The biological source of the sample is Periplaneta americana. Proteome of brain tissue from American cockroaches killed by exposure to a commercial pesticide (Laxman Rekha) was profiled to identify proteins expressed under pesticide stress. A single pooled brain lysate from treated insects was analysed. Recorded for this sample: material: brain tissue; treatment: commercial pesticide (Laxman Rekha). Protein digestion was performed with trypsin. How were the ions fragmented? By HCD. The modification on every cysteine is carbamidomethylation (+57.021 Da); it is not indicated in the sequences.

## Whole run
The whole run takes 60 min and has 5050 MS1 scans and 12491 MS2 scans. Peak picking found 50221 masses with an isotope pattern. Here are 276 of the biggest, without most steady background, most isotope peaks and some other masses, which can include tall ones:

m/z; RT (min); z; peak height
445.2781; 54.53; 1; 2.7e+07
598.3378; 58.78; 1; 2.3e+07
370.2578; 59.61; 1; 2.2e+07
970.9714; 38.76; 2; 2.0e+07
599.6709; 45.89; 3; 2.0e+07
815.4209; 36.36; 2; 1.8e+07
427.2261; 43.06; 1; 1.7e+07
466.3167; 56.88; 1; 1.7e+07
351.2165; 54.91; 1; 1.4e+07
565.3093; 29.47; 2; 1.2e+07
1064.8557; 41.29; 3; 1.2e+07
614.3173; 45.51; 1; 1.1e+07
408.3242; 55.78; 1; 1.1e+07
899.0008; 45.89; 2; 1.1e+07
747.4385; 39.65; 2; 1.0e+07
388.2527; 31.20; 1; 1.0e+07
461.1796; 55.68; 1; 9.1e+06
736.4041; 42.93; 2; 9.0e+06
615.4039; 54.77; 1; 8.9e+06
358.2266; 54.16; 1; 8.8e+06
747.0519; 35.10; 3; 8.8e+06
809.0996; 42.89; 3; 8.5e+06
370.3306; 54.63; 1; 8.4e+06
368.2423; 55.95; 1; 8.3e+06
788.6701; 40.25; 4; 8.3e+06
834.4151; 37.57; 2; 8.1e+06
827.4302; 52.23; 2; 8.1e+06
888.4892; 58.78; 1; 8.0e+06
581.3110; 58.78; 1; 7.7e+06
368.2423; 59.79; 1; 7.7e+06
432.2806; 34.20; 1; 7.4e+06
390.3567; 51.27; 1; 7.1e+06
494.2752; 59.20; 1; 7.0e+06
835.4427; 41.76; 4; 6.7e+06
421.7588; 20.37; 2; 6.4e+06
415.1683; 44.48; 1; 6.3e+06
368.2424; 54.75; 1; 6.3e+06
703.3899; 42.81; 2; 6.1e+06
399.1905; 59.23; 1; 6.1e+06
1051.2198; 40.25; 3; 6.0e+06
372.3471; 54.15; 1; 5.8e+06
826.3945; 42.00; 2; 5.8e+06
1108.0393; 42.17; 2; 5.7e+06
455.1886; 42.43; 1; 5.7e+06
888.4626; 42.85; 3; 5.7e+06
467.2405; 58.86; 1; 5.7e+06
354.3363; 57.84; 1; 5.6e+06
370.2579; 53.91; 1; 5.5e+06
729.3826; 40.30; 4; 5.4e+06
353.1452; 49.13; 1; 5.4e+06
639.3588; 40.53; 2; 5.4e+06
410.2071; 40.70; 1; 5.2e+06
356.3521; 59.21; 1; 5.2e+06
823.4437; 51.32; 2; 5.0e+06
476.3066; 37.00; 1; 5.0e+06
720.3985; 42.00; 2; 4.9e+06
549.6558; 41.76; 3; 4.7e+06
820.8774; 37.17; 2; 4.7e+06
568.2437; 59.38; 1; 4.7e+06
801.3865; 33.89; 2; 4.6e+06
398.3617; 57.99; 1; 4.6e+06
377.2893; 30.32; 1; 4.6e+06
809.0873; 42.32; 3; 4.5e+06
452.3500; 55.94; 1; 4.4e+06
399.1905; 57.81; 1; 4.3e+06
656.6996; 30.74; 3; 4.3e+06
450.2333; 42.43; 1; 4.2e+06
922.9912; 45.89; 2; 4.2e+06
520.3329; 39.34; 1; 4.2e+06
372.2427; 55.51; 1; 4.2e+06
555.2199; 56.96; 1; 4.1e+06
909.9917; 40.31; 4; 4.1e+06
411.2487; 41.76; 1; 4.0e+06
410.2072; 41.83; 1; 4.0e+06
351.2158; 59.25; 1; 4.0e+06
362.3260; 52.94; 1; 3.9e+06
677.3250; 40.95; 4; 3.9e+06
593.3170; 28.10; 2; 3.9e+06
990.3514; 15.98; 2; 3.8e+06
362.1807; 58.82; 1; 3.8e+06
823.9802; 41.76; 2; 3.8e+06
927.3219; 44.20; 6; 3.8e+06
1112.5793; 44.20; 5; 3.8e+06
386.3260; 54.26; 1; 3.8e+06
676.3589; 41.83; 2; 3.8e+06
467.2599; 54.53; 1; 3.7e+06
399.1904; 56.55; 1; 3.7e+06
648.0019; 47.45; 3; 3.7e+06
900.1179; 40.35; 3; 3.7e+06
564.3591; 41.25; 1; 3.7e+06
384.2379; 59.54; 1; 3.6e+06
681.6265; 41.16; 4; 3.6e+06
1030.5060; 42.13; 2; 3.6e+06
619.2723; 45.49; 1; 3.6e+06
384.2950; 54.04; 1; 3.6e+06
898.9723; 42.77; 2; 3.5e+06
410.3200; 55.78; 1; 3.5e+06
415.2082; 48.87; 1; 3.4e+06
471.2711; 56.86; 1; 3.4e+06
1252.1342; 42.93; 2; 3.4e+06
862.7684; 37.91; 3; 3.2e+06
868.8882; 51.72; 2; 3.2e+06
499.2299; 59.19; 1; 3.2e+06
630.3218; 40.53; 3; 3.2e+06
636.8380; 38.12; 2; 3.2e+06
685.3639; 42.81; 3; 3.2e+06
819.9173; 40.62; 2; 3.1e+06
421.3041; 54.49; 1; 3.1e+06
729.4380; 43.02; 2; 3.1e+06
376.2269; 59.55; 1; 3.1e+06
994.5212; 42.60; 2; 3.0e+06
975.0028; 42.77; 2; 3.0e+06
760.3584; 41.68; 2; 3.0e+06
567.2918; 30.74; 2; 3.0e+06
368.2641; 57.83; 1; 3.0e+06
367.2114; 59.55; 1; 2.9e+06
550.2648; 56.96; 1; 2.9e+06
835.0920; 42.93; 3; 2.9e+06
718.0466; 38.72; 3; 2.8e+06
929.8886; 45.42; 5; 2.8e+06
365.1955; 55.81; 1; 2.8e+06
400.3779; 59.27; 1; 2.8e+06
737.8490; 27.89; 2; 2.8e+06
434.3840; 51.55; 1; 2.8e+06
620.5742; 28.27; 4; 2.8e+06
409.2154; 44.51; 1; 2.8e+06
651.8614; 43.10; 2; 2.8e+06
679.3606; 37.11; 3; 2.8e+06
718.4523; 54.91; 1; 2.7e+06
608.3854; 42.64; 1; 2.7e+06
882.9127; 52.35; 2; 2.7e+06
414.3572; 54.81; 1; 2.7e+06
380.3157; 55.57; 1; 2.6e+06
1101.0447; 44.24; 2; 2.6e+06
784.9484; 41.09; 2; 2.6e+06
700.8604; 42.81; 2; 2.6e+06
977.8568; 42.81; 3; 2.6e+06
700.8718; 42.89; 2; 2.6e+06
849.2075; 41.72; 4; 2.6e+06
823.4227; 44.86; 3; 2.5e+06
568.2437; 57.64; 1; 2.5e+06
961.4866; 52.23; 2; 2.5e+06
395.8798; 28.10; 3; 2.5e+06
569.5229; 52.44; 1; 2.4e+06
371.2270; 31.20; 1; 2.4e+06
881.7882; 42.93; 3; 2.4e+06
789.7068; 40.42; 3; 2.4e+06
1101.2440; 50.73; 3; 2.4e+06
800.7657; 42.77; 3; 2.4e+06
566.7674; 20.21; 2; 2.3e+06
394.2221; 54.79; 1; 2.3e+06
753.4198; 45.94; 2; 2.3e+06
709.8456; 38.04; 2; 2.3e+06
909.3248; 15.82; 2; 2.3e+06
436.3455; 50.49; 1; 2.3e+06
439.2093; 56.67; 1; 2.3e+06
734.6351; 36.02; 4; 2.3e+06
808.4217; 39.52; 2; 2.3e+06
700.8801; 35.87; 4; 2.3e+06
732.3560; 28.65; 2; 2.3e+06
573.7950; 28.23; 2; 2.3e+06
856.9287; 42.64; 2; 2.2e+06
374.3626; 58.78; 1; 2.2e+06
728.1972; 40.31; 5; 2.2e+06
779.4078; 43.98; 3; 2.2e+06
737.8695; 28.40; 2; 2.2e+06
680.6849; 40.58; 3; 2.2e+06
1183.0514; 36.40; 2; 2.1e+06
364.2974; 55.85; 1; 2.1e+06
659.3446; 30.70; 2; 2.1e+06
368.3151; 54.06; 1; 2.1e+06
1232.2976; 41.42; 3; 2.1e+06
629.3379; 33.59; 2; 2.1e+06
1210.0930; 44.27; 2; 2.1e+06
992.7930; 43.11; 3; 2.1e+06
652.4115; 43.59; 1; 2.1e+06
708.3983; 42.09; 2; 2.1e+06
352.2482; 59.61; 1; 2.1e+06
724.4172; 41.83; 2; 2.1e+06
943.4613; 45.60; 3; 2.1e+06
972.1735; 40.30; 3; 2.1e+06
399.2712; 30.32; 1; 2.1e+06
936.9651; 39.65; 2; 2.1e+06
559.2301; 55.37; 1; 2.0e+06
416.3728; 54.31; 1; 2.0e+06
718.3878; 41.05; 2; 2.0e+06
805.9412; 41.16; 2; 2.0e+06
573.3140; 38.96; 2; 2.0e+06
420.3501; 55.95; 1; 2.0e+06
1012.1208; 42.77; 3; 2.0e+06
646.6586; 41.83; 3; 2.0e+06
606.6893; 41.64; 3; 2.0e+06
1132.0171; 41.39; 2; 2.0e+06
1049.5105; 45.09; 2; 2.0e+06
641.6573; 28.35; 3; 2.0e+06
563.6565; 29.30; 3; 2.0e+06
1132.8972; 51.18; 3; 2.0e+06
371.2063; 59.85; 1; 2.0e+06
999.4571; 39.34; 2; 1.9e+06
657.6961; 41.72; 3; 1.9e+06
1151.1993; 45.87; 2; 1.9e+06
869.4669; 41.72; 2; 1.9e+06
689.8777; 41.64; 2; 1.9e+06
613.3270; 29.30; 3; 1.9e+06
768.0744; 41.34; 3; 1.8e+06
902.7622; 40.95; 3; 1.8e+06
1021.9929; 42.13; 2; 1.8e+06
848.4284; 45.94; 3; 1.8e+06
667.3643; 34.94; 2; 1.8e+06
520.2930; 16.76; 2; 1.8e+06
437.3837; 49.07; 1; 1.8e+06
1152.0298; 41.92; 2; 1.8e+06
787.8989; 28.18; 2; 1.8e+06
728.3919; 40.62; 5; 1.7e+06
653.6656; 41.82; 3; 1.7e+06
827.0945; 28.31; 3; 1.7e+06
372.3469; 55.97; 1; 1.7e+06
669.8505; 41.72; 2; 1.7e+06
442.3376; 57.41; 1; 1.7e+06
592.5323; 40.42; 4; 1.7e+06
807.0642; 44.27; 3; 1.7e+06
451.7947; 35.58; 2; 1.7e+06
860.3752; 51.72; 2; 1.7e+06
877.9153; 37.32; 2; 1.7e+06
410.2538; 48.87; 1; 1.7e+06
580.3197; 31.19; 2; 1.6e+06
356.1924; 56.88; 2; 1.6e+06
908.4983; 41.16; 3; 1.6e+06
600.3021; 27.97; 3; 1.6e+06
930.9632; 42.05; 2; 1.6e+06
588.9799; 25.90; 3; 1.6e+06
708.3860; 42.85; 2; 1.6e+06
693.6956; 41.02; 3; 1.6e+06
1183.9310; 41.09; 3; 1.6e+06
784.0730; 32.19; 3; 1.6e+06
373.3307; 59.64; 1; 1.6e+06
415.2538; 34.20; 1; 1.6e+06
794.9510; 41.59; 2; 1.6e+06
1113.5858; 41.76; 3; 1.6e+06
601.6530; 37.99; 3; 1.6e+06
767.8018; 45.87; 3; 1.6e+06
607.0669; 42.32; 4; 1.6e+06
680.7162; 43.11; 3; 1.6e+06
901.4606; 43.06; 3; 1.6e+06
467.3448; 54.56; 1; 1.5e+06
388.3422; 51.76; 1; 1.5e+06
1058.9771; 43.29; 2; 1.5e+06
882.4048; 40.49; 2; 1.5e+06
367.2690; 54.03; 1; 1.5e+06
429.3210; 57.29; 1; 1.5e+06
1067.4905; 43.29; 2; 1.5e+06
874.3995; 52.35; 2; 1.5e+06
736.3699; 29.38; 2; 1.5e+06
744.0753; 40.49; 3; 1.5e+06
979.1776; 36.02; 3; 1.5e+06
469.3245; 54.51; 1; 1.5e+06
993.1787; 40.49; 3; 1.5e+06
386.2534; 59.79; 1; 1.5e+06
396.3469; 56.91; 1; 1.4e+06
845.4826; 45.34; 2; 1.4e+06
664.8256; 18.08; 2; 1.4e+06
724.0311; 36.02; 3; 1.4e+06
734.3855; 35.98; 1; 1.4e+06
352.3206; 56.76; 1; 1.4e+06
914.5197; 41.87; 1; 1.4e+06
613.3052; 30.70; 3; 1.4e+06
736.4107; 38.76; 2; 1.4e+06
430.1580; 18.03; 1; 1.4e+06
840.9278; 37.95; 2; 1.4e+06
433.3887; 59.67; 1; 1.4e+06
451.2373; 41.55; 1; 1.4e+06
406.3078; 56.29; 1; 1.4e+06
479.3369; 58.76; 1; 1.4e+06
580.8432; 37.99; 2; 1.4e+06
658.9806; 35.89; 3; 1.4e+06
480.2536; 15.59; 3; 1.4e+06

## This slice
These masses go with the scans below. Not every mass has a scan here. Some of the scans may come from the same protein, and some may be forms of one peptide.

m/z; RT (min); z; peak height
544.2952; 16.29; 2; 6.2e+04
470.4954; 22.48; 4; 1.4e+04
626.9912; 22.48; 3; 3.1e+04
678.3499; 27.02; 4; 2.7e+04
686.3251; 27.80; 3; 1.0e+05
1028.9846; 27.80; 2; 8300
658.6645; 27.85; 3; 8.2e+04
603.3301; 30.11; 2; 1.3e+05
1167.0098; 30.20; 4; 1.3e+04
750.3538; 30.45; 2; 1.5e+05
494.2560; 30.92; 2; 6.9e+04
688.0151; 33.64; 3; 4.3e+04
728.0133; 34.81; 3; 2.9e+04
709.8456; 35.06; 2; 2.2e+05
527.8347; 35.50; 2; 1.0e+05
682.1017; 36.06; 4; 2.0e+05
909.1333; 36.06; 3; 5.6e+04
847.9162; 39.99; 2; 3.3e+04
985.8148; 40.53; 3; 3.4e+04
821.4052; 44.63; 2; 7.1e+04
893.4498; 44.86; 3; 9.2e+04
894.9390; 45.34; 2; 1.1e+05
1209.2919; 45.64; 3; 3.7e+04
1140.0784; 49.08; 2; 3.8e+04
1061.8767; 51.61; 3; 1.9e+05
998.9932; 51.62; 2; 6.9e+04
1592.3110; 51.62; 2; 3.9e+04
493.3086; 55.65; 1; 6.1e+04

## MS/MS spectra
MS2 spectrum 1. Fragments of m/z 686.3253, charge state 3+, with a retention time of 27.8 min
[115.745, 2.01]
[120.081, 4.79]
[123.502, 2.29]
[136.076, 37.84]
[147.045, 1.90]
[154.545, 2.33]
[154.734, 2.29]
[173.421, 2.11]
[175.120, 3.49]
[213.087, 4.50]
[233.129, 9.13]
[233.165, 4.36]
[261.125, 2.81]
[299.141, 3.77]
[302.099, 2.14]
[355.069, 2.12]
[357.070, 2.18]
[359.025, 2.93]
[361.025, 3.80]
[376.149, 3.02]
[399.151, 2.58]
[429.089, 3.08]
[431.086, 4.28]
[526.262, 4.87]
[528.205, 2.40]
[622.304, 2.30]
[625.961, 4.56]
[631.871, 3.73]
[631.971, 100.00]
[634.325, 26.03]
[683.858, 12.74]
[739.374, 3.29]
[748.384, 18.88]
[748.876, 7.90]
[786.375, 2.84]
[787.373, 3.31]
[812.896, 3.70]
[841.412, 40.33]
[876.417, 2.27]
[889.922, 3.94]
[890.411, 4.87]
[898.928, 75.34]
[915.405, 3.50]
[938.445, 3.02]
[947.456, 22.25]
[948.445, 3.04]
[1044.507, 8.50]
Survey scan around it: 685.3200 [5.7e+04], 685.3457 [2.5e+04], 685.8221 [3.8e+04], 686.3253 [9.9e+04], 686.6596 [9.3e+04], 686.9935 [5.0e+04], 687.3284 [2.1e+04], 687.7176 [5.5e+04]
Best hit: YPN(+0.98)GEEVPVRPYEYSTR (0.99)
From: Hexamerin (ANN_14362, A0ABQ8SW37)
Labelled peaks: 175.12 [y1]; 526.26 [y4]; 915.41 [y7]; 634.33 [y10(2+)]; 683.86 [y11(2+)]; 748.38 [y12(2+)]; 812.90 [y13(2+)]; 841.41 [y14(2+)]; 898.93 [y15(2+)]; 947.46 [y16(2+)]; 631.97 [y16(3+)]; 261.13 [b2]; 376.15 [b3]; 739.37 [y12-H2O(2+)]; 889.92 [y15-H2O(2+)]; 890.41 [y15-NH3(2+)]; 938.45 [y16-H2O(2+)]; 233.13 [a2]; 213.09 [PN(+0.98) internal]; 302.10 [N(+0.98)GE internal]; 399.15 [PN(+0.98)GE internal]; 136.08 [immonium Y]

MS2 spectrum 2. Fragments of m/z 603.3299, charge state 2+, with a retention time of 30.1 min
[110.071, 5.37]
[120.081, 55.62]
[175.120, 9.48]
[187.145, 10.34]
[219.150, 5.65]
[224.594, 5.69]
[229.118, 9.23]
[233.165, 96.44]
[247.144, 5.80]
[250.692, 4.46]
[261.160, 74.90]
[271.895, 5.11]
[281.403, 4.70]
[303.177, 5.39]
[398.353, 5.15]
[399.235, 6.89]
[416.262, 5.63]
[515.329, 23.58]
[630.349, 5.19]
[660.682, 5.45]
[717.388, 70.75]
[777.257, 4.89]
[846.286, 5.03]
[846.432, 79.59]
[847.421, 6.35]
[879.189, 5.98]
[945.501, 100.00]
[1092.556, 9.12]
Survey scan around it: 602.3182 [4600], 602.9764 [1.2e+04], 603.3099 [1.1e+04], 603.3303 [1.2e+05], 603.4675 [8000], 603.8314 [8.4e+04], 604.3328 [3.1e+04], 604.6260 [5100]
Best hit: LFVESDVIQR (0.99)
From: Hexamerin (ANN_14362, A0ABQ8SW37)
Labelled peaks: 175.12 [y1]; 303.18 [y2]; 416.26 [y3]; 515.33 [y4]; 717.39 [y6]; 846.43 [y7]; 945.50 [y8]; 261.16 [b2]; 399.24 [y3-NH3]; 233.17 [a2]; 219.15 [FV-CO internal]; 229.12 [VE internal]; 247.14 [FV internal]; 120.08 [immonium F]

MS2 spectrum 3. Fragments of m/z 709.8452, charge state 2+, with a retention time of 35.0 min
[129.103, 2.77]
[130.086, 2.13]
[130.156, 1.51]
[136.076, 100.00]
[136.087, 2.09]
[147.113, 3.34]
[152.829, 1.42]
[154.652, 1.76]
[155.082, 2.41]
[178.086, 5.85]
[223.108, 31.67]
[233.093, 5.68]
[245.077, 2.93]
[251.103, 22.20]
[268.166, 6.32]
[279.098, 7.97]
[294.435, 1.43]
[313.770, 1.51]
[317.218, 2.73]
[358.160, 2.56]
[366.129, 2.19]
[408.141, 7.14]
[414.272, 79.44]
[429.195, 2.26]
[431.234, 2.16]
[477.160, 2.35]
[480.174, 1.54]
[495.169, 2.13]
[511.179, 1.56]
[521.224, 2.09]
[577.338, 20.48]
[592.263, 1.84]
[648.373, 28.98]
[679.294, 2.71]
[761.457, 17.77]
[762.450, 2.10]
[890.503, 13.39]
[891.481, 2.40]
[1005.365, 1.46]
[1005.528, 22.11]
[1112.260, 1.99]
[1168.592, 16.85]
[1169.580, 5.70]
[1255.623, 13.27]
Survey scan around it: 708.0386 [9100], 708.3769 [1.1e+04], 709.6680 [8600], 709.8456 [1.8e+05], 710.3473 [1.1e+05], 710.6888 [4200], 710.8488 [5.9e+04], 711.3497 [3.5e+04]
Best hit: YSYDELAYPGIK (0.99)
From: Hexamerin (ANN_14362, A0ABQ8SW37)
Labelled peaks: 147.11 [y1]; 317.22 [y3]; 414.27 [y4]; 577.34 [y5]; 648.37 [y6]; 761.46 [y7]; 890.50 [y8]; 1005.53 [y9]; 1168.59 [y10]; 1255.62 [y11]; 251.10 [b2]; 129.10 [y1-H2O]; 130.09 [y1-NH3]; 233.09 [b2-H2O]; 511.18 [b4-H2O]; 223.11 [a2]; 155.08 [PG internal]; 245.08 [DE internal]; 268.17 [PGI internal]; 279.10 [YD internal]; 358.16 [DEL internal]; 366.13 [SYD internal]; 408.14 [YDE internal]; 521.22 [YDEL internal]; 136.08 [immonium Y]

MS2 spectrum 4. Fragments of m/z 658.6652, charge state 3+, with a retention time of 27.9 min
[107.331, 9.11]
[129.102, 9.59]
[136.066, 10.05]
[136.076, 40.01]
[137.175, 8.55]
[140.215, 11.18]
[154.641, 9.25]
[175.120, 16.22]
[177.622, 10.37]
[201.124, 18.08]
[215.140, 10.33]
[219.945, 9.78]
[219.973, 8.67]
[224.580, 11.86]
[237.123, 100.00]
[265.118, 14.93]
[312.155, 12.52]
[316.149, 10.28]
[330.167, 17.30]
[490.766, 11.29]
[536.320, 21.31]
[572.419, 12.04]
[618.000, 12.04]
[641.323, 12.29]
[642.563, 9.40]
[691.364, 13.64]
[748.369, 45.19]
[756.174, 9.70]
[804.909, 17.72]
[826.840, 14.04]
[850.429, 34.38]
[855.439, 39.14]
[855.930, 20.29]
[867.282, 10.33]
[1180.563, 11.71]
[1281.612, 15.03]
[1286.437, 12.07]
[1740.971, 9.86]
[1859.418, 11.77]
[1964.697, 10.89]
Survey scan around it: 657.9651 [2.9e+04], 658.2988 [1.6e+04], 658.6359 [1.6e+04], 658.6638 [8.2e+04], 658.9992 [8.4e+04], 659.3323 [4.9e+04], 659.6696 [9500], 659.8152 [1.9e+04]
Best hit: TYTIDVTSDKAQDVYVR (0.90)
From: Hexamerin (ANN_14362, A0ABQ8SW37)
Labelled peaks: 175.12 [y1]; 536.32 [y4]; 850.43 [y7]; 641.32 [y11(2+)]; 748.37 [y13(2+)]; 804.91 [y14(2+)]; 855.44 [y15(2+)]; 265.12 [b2]; 237.12 [a2]; 201.12 [VT internal]; 215.14 [TI internal]; 312.16 [TID-H2O internal]; 316.15 [DVT internal]; 330.17 [TID internal]; 136.08 [immonium Y]

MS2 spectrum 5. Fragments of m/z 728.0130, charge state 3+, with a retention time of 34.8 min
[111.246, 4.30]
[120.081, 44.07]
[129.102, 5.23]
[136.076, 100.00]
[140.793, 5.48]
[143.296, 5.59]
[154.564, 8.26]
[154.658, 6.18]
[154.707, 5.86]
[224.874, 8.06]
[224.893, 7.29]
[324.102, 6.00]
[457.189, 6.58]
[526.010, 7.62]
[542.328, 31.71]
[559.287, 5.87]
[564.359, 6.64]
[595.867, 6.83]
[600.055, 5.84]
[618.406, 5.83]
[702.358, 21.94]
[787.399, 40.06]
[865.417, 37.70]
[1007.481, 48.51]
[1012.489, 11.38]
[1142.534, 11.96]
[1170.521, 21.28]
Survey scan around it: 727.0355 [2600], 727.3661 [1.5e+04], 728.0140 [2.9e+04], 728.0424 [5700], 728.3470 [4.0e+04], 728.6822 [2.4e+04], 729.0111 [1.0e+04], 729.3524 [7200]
Best hit: RVTDSIDYGYFYCPAQVK (0.90)
From: Hexamerin (ANN_14362, A0ABQ8SW37)
Labelled peaks: 542.33 [y5]; 702.36 [y6]; 865.42 [y7]; 1012.49 [y8]; 559.29 [b5]; 787.40 [b7]; 1007.48 [b9]; 1170.52 [b10]; 129.10 [y1-H2O]; 120.08 [b2-NH3(2+)]; 324.10 [YC internal]; 136.08 [immonium Y]

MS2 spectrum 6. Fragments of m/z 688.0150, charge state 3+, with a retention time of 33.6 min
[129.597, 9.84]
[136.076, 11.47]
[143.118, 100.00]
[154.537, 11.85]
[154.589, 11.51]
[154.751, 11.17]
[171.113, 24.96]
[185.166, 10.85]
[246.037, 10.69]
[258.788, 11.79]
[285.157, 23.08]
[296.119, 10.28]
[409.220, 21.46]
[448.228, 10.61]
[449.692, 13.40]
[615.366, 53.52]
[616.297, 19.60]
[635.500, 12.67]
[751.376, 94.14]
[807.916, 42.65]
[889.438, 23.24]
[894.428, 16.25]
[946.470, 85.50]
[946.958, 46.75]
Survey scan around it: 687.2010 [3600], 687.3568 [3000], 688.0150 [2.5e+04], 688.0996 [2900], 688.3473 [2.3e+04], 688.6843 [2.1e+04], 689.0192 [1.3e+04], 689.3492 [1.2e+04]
Best hit: GINYLGNVIEGN(+0.98)SDGINRR (0.80)
From: Hexamerin (ANN_14362, A0ABQ8SW37), if the peptide is right
Labelled peaks: 615.37 [y5]; 409.22 [y7(2+)]; 616.30 [y11(2+)]; 751.38 [y14(2+)]; 807.92 [y15(2+)]; 889.44 [y16(2+)]; 946.47 [y17(2+)]; 171.11 [b2]; 285.16 [b3]; 448.23 [b4]; 143.12 [a2]; 136.08 [immonium Y]

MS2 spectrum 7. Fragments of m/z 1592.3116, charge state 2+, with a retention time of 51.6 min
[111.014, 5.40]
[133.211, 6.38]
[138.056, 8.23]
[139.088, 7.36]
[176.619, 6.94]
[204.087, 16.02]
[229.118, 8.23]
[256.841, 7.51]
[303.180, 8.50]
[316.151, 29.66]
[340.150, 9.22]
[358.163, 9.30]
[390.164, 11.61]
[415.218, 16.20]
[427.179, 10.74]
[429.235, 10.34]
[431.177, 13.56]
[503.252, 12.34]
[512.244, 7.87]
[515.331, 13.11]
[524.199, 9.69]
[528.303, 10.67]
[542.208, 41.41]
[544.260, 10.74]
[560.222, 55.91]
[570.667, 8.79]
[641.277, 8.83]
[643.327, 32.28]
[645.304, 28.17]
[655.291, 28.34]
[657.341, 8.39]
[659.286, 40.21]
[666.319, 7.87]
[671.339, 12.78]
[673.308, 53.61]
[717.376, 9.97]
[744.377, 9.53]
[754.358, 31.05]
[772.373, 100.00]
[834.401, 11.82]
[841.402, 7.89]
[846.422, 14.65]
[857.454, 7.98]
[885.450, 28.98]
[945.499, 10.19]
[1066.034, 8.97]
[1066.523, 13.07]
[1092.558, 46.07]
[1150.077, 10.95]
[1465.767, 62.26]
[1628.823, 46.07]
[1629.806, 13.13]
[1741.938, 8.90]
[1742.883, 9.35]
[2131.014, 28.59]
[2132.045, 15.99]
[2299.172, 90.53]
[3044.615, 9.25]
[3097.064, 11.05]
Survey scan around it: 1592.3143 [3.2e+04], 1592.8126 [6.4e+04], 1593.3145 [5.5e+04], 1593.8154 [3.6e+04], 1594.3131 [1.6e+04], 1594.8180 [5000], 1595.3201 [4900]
Relative to scan 2, this peptide measures about 1977.96 Da heavier. The peaks in common include that scan's y2, y4, y6, y7 and y8.
Best hit: EDLSDIVLPAPYEIYPYLFVESDVIQR (0.99)
From: Hexamerin (ANN_14362, A0ABQ8SW37)
Labelled peaks: 303.18 [y2]; 515.33 [y4]; 717.38 [y6]; 846.42 [y7]; 945.50 [y8]; 1092.56 [y9]; 1465.77 [y12]; 1628.82 [y13]; 1741.94 [y14]; 1066.03 [y17(2+)]; 2299.17 [y19]; 1150.08 [y19(2+)]; 358.16 [b3]; 560.22 [b5]; 673.31 [b6]; 772.37 [b7]; 885.45 [b8]; 340.15 [b3-H2O]; 427.18 [b4-H2O]; 542.21 [b5-H2O]; 655.29 [b6-H2O]; 754.36 [b7-H2O]; 744.38 [a7]; 229.12 [DL internal]; 316.15 [DLS internal]; 390.16 [PYE internal]; 415.22 [SDIV internal]; 429.24 [LSDI internal]; 431.18 [DLSD internal]; 503.25 [PYEI internal]; 671.34 [PAPYEI internal]

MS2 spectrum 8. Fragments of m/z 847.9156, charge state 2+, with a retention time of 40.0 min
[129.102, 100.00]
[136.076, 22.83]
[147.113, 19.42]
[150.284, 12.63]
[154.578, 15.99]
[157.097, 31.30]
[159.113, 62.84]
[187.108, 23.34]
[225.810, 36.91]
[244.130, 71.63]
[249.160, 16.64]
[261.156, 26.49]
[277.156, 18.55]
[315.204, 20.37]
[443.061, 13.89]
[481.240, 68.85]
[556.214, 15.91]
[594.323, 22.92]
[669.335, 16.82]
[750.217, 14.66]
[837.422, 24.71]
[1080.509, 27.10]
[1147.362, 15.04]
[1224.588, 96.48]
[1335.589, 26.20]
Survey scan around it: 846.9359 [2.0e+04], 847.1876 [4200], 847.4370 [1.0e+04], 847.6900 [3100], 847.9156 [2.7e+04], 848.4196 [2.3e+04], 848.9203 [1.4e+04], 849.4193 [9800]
Best hit: SVGVQGSGWGWLGYNK (0.99)
From: Superoxide dismutase (A0A2P0XIZ9)
Labelled peaks: 147.11 [y1]; 261.16 [y2]; 481.24 [y4]; 594.32 [y5]; 837.42 [y7]; 1080.51 [y9]; 1224.59 [y11]; 187.11 [b2]; 244.13 [b3]; 129.10 [y1-H2O]; 159.11 [a2]; 157.10 [VG internal]; 136.08 [immonium Y]

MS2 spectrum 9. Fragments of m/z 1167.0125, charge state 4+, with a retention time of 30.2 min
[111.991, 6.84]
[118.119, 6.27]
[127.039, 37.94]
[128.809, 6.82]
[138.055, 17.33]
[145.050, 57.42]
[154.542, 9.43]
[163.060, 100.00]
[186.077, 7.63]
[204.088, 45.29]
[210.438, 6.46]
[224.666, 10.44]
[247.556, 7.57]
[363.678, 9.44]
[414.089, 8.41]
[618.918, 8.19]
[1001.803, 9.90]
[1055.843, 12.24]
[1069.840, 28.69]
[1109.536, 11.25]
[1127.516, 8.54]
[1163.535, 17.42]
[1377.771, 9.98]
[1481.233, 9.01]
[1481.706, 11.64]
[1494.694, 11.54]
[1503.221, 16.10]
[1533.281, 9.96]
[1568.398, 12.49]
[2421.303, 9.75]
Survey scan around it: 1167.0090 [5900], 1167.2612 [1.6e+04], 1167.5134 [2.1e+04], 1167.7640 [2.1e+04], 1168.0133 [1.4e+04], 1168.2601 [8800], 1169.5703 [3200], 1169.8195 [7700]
Best hit: unidentified

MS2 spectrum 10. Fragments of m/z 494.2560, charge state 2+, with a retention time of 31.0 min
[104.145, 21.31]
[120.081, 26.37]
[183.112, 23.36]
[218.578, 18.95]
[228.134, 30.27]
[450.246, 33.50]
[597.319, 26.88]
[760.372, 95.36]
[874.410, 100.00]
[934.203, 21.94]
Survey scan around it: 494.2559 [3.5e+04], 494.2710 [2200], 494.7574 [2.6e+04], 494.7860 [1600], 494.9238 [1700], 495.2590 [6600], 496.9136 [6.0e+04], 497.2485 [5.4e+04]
Best hit: INYFFQR (0.99)
From: Hexamerin (ANN_14362, A0ABQ8SW37)
Labelled peaks: 450.25 [y3]; 597.32 [y4]; 760.37 [y5]; 874.41 [y6]; 228.13 [b2]; 120.08 [immonium F]

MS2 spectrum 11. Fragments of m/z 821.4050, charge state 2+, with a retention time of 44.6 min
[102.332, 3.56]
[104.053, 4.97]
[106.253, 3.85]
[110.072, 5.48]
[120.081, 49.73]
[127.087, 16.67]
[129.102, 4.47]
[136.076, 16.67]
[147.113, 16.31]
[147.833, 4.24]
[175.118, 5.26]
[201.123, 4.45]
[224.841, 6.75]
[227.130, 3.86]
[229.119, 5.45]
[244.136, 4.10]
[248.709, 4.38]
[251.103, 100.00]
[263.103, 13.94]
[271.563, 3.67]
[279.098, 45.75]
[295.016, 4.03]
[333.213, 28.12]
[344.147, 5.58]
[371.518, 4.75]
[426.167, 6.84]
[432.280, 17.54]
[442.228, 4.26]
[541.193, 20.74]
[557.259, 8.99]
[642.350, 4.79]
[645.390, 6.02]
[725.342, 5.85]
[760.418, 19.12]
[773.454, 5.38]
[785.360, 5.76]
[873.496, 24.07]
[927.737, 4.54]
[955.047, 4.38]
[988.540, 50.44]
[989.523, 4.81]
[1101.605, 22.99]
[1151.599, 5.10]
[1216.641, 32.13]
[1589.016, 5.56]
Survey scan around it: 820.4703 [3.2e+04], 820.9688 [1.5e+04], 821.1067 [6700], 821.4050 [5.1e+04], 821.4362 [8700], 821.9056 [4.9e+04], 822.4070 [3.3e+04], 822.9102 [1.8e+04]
Best hit: DYFDIDLDNVVSVK (0.99)
From: Hexamerin (ANN_14362, A0ABQ8SW37)
Labelled peaks: 147.11 [y1]; 333.21 [y3]; 432.28 [y4]; 645.39 [y6]; 760.42 [y7]; 873.50 [y8]; 988.54 [y9]; 1101.61 [y10]; 1216.64 [y11]; 279.10 [b2]; 426.17 [b3]; 541.19 [b4]; 129.10 [y1-H2O]; 251.10 [a2]; 201.12 [DI-CO internal]; 229.12 [DI internal]; 263.10 [FD internal]; 344.15 [DID internal]; 442.23 [LDNV internal]; 120.08 [immonium F]; 136.08 [immonium Y]

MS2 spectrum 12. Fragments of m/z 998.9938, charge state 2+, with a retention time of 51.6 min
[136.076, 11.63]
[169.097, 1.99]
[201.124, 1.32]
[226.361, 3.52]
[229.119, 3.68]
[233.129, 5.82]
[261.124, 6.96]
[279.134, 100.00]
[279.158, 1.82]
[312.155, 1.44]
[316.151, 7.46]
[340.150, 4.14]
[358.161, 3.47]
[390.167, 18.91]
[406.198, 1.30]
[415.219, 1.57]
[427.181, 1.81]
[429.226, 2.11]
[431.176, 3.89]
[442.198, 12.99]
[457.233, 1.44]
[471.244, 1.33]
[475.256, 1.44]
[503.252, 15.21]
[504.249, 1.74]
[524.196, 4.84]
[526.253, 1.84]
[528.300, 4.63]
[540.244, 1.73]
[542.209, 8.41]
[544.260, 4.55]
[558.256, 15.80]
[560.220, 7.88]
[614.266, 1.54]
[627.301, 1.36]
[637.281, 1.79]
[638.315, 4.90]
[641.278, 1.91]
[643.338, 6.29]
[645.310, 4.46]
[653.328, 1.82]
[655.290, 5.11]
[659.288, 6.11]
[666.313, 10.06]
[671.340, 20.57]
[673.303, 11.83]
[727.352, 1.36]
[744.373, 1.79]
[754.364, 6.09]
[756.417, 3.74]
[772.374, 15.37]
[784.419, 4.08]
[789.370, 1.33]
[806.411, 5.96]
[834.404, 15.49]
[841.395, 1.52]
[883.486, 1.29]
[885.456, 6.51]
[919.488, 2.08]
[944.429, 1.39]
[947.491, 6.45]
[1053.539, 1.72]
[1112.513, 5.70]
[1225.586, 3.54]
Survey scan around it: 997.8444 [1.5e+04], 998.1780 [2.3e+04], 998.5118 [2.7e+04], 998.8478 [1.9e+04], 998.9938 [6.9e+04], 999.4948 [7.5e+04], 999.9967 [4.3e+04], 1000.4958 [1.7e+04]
Compared with scan 7, the neutral mass is about 1186.64 Da lighter. The two peak together, so the shorter may have broken off the longer in the ion source. The peaks in common include scan 7's b3, b5, b6, b7 and b8. Shifted by that mass: scan 7's y12 to 279.13 (y2 here), y13 to 442.20 (y3 here).
Best hit: EDLSDIVLPAPYEIYPY (0.99)
From: Hexamerin (ANN_14362, A0ABQ8SW37)
Labelled peaks: 279.13 [y2]; 442.20 [y3]; 944.43 [y7]; 358.16 [b3]; 560.22 [b5]; 673.30 [b6]; 772.37 [b7]; 885.46 [b8]; 1053.54 [b10]; 261.12 [y2-H2O]; 666.31 [y5-H2O]; 340.15 [b3-H2O]; 427.18 [b4-H2O]; 542.21 [b5-H2O]; 655.29 [b6-H2O]; 754.36 [b7-H2O]; 645.31 [a6]; 744.37 [a7]; 169.10 [PA internal]; 201.12 [LS internal]; 229.12 [DL internal]; 316.15 [DLS internal]; 390.17 [PYE internal]; 406.20 [YEI internal]; 415.22 [SDIV internal]; 431.18 [DLSD internal]; 503.25 [PYEI internal]; 558.26 [PAPYE internal]; 671.34 [PAPYEI internal]; 136.08 [immonium Y]

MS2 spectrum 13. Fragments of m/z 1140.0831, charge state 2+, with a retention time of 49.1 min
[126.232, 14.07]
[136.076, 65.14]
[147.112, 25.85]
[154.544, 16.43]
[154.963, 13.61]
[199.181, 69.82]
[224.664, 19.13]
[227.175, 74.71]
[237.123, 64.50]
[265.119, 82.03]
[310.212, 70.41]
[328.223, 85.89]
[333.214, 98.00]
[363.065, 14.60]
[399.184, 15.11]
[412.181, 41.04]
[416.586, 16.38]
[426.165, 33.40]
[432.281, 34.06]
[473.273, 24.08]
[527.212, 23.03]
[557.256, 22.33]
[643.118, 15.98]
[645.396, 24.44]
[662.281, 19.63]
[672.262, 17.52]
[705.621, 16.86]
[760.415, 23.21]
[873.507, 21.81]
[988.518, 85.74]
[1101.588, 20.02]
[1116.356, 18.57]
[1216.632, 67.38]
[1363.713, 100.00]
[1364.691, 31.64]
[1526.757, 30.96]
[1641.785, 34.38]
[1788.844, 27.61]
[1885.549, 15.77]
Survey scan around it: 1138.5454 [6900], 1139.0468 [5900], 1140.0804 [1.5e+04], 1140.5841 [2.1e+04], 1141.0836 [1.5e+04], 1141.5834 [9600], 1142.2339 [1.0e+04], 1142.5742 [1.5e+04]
Relative to scan 11, this peptide measures about 637.36 Da heavier. Shared peaks include scan 11's y1, y3, y4, y6, y7, y8, y9 and y11.
Best hit: LITYFDYFDIDLDNVVSVK (0.99)
From: Hexamerin (ANN_14362, A0ABQ8SW37)
Labelled peaks: 147.11 [y1]; 333.21 [y3]; 432.28 [y4]; 645.40 [y6]; 760.42 [y7]; 873.51 [y8]; 988.52 [y9]; 1216.63 [y11]; 1363.71 [y12]; 1526.76 [y13]; 1641.79 [y14]; 1788.84 [y15]; 227.18 [b2]; 328.22 [b3]; 310.21 [b3-H2O]; 473.27 [b4-H2O]; 199.18 [a2]; 237.12 [TY-CO internal]; 265.12 [TY internal]; 426.17 [YFD internal]; 527.21 [TYFD internal]; 136.08 [immonium Y]

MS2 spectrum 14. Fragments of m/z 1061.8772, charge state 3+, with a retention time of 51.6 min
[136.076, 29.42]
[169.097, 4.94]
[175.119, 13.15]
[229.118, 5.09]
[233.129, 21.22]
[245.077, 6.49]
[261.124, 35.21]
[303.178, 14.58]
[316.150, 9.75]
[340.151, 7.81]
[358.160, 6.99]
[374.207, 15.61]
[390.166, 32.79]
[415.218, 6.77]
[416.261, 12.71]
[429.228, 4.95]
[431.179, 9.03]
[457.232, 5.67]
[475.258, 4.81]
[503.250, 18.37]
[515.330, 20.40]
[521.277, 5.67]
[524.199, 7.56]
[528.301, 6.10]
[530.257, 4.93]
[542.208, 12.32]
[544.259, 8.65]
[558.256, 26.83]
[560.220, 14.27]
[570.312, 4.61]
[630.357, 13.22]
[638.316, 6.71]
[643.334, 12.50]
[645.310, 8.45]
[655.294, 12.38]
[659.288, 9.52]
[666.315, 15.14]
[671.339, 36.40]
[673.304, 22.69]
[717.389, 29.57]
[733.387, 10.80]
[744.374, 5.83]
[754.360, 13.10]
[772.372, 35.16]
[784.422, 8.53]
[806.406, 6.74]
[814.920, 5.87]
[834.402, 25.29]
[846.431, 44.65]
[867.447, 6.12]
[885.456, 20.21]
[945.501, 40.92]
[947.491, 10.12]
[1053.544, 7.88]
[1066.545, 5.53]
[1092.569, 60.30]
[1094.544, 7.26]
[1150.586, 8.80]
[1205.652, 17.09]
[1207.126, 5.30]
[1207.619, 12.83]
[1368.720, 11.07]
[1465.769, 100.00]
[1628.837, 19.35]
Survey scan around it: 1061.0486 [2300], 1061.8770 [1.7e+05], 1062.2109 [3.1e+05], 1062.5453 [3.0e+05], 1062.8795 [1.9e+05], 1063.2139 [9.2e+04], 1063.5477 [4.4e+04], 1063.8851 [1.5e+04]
Same neutral mass as scan 7, at another charge and at about the same time. Shared peaks include scan 7's y2, y4, y6, y7, y8, y9, y12 and y13.
Best hit: EDLSDIVLPAPYEIYPYLFVESDVIQR (0.99)
From: Hexamerin (ANN_14362, A0ABQ8SW37)
Labelled peaks: 175.12 [y1]; 303.18 [y2]; 416.26 [y3]; 515.33 [y4]; 630.36 [y5]; 717.39 [y6]; 846.43 [y7]; 945.50 [y8]; 1092.57 [y9]; 1205.65 [y10]; 1368.72 [y11]; 1465.77 [y12]; 733.39 [y12(2+)]; 1628.84 [y13]; 814.92 [y13(2+)]; 245.08 [b2]; 358.16 [b3]; 560.22 [b5]; 673.30 [b6]; 772.37 [b7]; 885.46 [b8]; 1053.54 [b10]; 806.41 [y13-NH3(2+)]; 340.15 [b3-H2O]; 542.21 [b5-H2O]; 655.29 [b6-H2O]; 754.36 [b7-H2O]; 867.45 [b8-H2O]; 645.31 [a6]; 744.37 [a7]; 169.10 [PA internal]; 229.12 [DL internal]; 233.13 [PY-CO internal]; 261.12 [PY internal]; 316.15 [DLS internal]; 374.21 [IYP internal]; 390.17 [PYE internal]; 415.22 [SDIV internal]; 431.18 [DLSD internal]; 503.25 [PYEI internal]; 521.28 [PYLF internal]; 558.26 [PAPYE internal]; 666.32 [PYEIY internal]; 671.34 [PAPYEI internal]; 136.08 [immonium Y]

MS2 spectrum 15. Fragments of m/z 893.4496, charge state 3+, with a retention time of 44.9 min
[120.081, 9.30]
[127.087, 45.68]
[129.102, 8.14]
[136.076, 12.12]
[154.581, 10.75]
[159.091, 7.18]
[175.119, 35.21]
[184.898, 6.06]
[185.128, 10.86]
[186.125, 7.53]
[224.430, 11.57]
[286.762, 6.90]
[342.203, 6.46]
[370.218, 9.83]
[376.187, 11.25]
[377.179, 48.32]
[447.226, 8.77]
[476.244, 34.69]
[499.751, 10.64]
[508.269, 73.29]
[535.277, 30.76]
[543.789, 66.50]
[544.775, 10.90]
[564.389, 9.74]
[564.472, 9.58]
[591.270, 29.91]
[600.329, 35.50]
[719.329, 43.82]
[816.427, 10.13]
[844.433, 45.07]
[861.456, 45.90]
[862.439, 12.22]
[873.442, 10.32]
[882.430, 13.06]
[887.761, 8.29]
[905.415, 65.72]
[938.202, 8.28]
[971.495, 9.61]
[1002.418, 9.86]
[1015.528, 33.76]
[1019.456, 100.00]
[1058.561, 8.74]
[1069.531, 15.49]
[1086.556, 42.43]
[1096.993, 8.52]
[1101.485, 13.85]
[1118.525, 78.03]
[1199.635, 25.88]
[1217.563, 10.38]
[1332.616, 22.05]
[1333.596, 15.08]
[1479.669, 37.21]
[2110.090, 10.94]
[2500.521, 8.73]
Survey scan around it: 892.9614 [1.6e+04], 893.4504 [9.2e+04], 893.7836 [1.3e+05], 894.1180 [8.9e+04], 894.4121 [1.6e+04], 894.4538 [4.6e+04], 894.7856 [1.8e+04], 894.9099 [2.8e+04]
Best hit: NVRPDYVK(+43.01)AIFDVVNWQDVSDR (0.90)
From: Superoxide dismutase (A0A2P0XIZ9)
Labelled peaks: 175.12 [y1]; 377.18 [y3]; 476.24 [y4]; 591.27 [y5]; 719.33 [y6]; 905.42 [y7]; 1019.46 [y8]; 1118.53 [y9]; 1332.62 [y11]; 1479.67 [y12]; 370.22 [b3]; 844.43 [b7]; 1015.53 [b8]; 508.27 [b8(2+)]; 1086.56 [b9]; 543.79 [b9(2+)]; 1199.64 [b10]; 600.33 [b10(2+)]; 1002.42 [y8-NH3]; 1101.49 [y9-NH3]; 499.75 [b8-NH3(2+)]; 1069.53 [b9-NH3]; 535.28 [b9-NH3(2+)]; 971.50 [b16-H2O(2+)]; 186.13 [a2]; 887.76 [parent-NH3(3+)]; 185.13 [AI internal]; 376.19 [IFD internal]; 447.23 [AIFD internal]; 120.08 [immonium F]; 136.08 [immonium Y]; 159.09 [immonium W]

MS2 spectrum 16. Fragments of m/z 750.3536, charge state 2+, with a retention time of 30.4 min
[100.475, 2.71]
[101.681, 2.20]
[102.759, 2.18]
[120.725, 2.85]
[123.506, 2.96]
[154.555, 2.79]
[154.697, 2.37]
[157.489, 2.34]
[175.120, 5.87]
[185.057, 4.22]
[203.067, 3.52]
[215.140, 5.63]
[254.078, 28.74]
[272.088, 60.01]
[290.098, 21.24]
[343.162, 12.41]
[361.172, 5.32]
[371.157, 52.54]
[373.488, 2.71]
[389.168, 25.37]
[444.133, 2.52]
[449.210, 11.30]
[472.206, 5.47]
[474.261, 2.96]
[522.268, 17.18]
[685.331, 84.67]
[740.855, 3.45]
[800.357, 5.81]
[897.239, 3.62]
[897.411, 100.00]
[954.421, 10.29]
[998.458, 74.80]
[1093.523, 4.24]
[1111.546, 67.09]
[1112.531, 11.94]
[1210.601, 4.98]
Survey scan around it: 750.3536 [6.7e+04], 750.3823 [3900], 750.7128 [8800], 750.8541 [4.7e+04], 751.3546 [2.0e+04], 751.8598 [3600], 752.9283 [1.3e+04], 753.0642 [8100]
Best hit: DSSVITPDYPSYR (0.99)
From: Hexamerin (ANN_14362, A0ABQ8SW37)
Labelled peaks: 175.12 [y1]; 522.27 [y4]; 685.33 [y5]; 800.36 [y6]; 897.41 [y7]; 449.21 [y7(2+)]; 998.46 [y8]; 1111.55 [y9]; 203.07 [b2]; 290.10 [b3]; 389.17 [b4]; 1093.52 [y9-H2O]; 185.06 [b2-H2O]; 272.09 [b3-H2O]; 371.16 [b4-H2O]; 361.17 [a4]; 215.14 [IT internal]

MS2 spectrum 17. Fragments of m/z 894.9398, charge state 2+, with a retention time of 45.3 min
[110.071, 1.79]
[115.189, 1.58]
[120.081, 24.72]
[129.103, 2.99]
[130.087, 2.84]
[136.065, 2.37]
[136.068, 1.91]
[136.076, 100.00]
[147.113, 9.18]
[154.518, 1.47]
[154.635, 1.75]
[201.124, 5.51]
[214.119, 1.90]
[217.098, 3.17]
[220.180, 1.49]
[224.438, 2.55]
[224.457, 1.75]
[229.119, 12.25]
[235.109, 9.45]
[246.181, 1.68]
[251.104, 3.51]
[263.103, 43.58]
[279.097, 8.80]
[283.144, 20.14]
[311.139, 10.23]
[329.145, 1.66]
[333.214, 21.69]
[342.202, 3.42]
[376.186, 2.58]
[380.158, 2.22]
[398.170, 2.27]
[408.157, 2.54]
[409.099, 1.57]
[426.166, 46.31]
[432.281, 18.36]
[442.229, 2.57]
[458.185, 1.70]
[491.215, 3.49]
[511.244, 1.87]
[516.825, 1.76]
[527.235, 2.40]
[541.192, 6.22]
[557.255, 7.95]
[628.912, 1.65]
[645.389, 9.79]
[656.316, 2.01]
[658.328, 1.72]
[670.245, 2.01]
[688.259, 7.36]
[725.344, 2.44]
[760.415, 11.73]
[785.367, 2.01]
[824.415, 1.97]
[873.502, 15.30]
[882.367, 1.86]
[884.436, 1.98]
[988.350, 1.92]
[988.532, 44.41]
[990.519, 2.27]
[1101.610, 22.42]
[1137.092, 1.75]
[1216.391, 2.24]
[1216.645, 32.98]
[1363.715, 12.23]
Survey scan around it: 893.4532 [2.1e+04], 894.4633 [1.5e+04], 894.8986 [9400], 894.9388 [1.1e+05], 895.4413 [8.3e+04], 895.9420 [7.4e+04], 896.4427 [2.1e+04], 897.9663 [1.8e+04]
Relative to scan 11, the neutral mass is about 147.07 Da heavier. Shared peaks include scan 11's y3, y4, y6, y7, y8, y9, y10 and y11. Shifted by that mass: that scan's b2 to 426.17 (b3 here), b4 to 688.26 (b5 here).
Best hit: FDYFDIDLDNVVSVK (0.99)
From: Hexamerin (ANN_14362, A0ABQ8SW37)
Labelled peaks: 147.11 [y1]; 246.18 [y2]; 333.21 [y3]; 432.28 [y4]; 645.39 [y6]; 760.42 [y7]; 873.50 [y8]; 988.53 [y9]; 1101.61 [y10]; 1216.65 [y11]; 1363.72 [y12]; 263.10 [b2]; 426.17 [b3]; 688.26 [b5]; 129.10 [y1-H2O]; 130.09 [y1-NH3]; 408.16 [b3-H2O]; 670.25 [b5-H2O]; 235.11 [a2]; 398.17 [a3]; 201.12 [DI-CO internal]; 214.12 [NV internal]; 229.12 [DI internal]; 251.10 [DY-CO internal]; 279.10 [DY internal]; 283.14 [YF-CO internal]; 311.14 [YF internal]; 329.15 [DNV internal]; 342.20 [IDL internal]; 376.19 [FDI internal]; 442.23 [LDNV internal]; 458.19 [DLDN internal]; 491.22 [FDID internal]; 541.19 [DYFD internal]; 120.08 [immonium F]; 136.08 [immonium Y]

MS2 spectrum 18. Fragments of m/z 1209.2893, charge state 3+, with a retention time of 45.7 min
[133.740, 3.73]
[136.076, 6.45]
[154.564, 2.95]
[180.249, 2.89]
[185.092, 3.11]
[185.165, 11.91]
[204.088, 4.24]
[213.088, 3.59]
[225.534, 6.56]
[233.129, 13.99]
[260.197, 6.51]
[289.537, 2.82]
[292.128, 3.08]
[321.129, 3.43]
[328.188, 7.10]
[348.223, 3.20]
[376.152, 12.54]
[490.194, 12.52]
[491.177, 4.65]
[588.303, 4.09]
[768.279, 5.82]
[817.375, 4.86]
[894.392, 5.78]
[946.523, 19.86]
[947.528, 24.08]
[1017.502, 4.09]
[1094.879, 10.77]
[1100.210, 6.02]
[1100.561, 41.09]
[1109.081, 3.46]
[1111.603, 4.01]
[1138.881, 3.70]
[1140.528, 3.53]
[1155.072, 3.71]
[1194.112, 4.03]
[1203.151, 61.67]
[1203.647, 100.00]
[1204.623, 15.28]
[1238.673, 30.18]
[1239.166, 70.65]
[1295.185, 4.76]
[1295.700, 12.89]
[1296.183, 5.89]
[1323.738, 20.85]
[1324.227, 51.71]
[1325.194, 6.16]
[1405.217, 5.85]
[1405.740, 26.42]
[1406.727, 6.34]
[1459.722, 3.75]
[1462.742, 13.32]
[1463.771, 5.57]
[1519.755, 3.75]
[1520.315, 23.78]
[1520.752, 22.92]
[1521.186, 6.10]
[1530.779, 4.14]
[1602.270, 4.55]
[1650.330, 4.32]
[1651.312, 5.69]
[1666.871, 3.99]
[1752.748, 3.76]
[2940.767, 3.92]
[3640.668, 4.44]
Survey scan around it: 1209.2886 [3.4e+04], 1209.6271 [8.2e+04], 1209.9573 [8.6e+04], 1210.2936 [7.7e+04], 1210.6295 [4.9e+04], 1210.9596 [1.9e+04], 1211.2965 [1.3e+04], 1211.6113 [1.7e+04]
Best hit: IVDPYNNYGLAPSSLQNIYTALRDPAN(+0.98)YQILK (0.60); or IVDPYNNYGLAPSSLQNIYTALRDPANYQ(+0.98)ILK (0.10)
The site of the modification is ambiguous.
From: Hexamerin (ANN_14362, A0ABQ8SW37), if the peptide is right
Labelled peaks for the leading candidate: 260.20 [y2]; 947.53 [y8]; 1666.87 [y14]; 1111.60 [y19(2+)]; 1203.65 [y21(2+)]; 1239.17 [y22(2+)]; 1295.70 [y23(2+)]; 1324.23 [y24(2+)]; 1405.74 [y25(2+)]; 1462.74 [y26(2+)]; 1519.76 [y27(2+)]; 328.19 [b3]; 588.30 [b5]; 185.17 [a2]; 185.09 [PS internal]; 213.09 [DP internal]; 292.13 [YQ internal]; 376.15 [DPY internal]; 490.19 [DPYN internal]; 136.08 [immonium Y]

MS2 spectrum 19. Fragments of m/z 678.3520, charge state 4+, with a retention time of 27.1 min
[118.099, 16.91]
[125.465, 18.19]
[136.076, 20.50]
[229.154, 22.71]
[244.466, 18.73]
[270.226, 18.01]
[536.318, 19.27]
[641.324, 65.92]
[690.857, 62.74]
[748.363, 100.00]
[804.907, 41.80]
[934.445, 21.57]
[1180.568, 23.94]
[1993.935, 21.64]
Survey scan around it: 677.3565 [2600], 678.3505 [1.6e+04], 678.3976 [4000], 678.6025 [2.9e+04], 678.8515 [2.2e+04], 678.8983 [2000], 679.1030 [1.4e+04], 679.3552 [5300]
Against scan 4, the neutral mass is about 736.41 Da heavier. Recurring here: scan 4's y4, y11(2+), y13(2+) and y14(2+).
Best hit: LNHKPFTYTIDVTSDKAQDVYVR (0.60)
From: Hexamerin (ANN_14362, A0ABQ8SW37), if the peptide is right
Labelled peaks: 536.32 [y4]; 641.32 [y11(2+)]; 690.86 [y12(2+)]; 748.36 [y13(2+)]; 804.91 [y14(2+)]; 136.08 [immonium Y]

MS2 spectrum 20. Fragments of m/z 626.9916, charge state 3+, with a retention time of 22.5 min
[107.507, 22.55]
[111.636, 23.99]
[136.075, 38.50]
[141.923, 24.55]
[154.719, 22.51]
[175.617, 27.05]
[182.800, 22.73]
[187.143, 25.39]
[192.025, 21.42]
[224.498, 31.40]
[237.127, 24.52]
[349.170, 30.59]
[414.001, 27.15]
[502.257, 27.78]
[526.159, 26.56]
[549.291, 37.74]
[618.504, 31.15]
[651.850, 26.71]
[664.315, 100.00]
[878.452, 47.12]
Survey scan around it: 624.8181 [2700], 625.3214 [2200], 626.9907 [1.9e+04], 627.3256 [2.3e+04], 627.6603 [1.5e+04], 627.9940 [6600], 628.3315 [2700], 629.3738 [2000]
Best hit: LNHKPFTYTIDVTSDK (0.90)
From: Hexamerin (ANN_14362, A0ABQ8SW37)
Labelled peaks: 349.17 [y3]; 549.29 [y5]; 664.32 [y6]; 878.45 [y8]; 136.08 [immonium Y]

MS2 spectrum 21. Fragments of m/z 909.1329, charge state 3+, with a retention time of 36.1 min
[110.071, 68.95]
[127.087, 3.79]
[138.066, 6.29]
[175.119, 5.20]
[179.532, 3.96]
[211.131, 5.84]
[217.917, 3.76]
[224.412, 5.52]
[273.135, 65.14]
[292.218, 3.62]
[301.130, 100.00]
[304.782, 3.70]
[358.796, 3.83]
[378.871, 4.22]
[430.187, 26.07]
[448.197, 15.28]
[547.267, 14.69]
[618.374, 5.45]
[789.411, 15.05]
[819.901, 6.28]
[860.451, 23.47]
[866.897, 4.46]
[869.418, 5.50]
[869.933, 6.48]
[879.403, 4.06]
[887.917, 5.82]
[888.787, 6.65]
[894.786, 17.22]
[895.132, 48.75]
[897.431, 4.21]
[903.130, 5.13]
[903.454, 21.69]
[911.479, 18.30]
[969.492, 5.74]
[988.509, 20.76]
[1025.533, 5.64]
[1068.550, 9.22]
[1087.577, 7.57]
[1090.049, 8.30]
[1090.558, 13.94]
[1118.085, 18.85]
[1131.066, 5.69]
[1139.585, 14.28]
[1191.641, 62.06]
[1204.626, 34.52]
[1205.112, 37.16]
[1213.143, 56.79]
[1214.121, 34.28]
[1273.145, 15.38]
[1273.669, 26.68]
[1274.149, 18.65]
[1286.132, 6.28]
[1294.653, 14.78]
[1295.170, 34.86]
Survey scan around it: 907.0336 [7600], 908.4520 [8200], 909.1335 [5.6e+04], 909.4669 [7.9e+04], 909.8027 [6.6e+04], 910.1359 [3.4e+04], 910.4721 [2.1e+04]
Best hit: HYFVELDRFPYK(+43.01)VQAGQTSIQR (0.85)
From: Hexamerin (ANN_14362, A0ABQ8SW37)
Labelled peaks: 175.12 [y1]; 789.41 [y7]; 860.45 [y8]; 988.51 [y9]; 1087.58 [y10]; 911.48 [y15(2+)]; 1025.53 [y17(2+)]; 1090.05 [y18(2+)]; 1139.59 [y19(2+)]; 1213.14 [y20(2+)]; 1294.65 [y21(2+)]; 301.13 [b2]; 448.20 [b3]; 547.27 [b4]; 819.90 [b12(2+)]; 869.42 [b13(2+)]; 1131.07 [y19-NH3(2+)]; 1204.63 [y20-NH3(2+)]; 1286.13 [y21-NH3(2+)]; 430.19 [b3-H2O]; 273.14 [a2]; 903.13 [parent-H2O(3+)]; 903.45 [parent-NH3(3+)]; 110.07 [immonium H]; 1090.56 [y18(2+)+i]

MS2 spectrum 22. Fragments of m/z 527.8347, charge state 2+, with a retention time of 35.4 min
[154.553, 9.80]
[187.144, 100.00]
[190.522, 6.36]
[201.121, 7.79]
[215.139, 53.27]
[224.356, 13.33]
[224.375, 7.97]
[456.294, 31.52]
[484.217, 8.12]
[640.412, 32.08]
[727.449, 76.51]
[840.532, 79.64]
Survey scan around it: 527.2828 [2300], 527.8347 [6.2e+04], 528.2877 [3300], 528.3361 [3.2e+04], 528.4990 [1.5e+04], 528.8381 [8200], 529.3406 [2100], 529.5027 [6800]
Best hit: TIISLAPALR (0.90)
From: Superoxide dismutase (A0A2P0XIZ9)
Labelled peaks: 456.29 [y4]; 640.41 [y6]; 727.45 [y7]; 840.53 [y8]; 215.14 [b2]; 187.14 [a2]

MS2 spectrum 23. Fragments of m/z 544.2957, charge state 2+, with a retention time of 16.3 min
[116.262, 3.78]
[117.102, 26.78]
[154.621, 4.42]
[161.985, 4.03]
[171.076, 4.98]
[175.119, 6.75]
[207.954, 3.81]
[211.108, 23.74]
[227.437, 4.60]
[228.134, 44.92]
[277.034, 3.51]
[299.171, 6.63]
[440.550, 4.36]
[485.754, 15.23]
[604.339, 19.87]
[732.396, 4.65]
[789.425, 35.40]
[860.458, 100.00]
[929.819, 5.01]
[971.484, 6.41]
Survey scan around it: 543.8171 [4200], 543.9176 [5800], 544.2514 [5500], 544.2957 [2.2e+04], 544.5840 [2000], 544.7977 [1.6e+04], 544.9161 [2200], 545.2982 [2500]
Against scan 21, this peptide measures about 1637.80 Da lighter. The peaks in common include scan 21's y1, y7 and y8.
Best hit: VQAGQTSIQR (0.99)
From: Hexamerin (ANN_14362, A0ABQ8SW37)
Labelled peaks: 175.12 [y1]; 604.34 [y5]; 732.40 [y6]; 789.43 [y7]; 860.46 [y8]; 228.13 [b2]; 299.17 [b3]; 971.48 [y9-NH3]; 485.75 [y9-H2O(2+)]; 211.11 [b2-NH3]

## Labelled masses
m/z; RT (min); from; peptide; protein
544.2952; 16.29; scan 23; VQAGQTSIQR; Hexamerin (A0ABQ8SW37)
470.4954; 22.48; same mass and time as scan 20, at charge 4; LNHKPFTYTIDVTSDK; Hexamerin (A0ABQ8SW37)
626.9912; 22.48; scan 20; LNHKPFTYTIDVTSDK; Hexamerin (A0ABQ8SW37)
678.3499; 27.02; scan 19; LNHKPFTYTIDVTSDKAQDVYVR (uncertain); Hexamerin (A0ABQ8SW37), if the peptide is right
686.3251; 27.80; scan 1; YPN(+0.98)GEEVPVRPYEYSTR; Hexamerin (A0ABQ8SW37)
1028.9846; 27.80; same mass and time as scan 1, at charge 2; YPN(+0.98)GEEVPVRPYEYSTR; Hexamerin (A0ABQ8SW37)
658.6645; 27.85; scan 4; TYTIDVTSDKAQDVYVR; Hexamerin (A0ABQ8SW37)
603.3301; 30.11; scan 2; LFVESDVIQR; Hexamerin (A0ABQ8SW37)
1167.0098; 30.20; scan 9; no label; -
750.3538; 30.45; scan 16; DSSVITPDYPSYR; Hexamerin (A0ABQ8SW37)
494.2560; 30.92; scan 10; INYFFQR; Hexamerin (A0ABQ8SW37)
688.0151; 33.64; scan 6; GINYLGNVIEGN(+0.98)SDGINRR (uncertain); Hexamerin (A0ABQ8SW37), if the peptide is right
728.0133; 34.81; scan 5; RVTDSIDYGYFYCPAQVK; Hexamerin (A0ABQ8SW37)
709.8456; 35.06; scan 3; YSYDELAYPGIK; Hexamerin (A0ABQ8SW37)
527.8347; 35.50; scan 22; TIISLAPALR; Superoxide dismutase (A0A2P0XIZ9)
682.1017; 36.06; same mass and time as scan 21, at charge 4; HYFVELDRFPYK(+43.01)VQAGQTSIQR; Hexamerin (A0ABQ8SW37)
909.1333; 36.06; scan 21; HYFVELDRFPYK(+43.01)VQAGQTSIQR; Hexamerin (A0ABQ8SW37)
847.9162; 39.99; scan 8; SVGVQGSGWGWLGYNK; Superoxide dismutase (A0A2P0XIZ9)
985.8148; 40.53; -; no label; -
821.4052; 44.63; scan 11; DYFDIDLDNVVSVK; Hexamerin (A0ABQ8SW37)
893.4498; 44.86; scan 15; NVRPDYVK(+43.01)AIFDVVNWQDVSDR; Superoxide dismutase (A0A2P0XIZ9)
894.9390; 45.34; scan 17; FDYFDIDLDNVVSVK; Hexamerin (A0ABQ8SW37)
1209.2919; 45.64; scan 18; IVDPYNNYGLAPSSLQNIYTALRDPAN(+0.98)YQILK (uncertain); Hexamerin (A0ABQ8SW37), if the peptide is right
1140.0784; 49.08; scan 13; LITYFDYFDIDLDNVVSVK; Hexamerin (A0ABQ8SW37)
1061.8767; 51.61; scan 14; EDLSDIVLPAPYEIYPYLFVESDVIQR; Hexamerin (A0ABQ8SW37)
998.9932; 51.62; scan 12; EDLSDIVLPAPYEIYPY; Hexamerin (A0ABQ8SW37)
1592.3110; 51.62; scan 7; EDLSDIVLPAPYEIYPYLFVESDVIQR; Hexamerin (A0ABQ8SW37)
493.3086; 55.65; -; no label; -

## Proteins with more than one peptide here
- Scans 1, 2, 3, 4, 5, 7, 10, 11, 12, 13, 14, 16, 17, 20, 21 and 23: 15 peptides of Hexamerin (ANN_14362, A0ABQ8SW37). These scans cover residues 95-121, 235-251, 309-326, 403-409, 417-428, 437-455, 472-494, 515-536 and 540-552 of its 676 residues. Scans 6, 18 and 19 may belong here too.
- Scans 8, 15 and 22: 3 peptides of Superoxide dismutase (A0A2P0XIZ9). These scans cover residues 83-92, 141-156 and 197-218 of its 225 residues.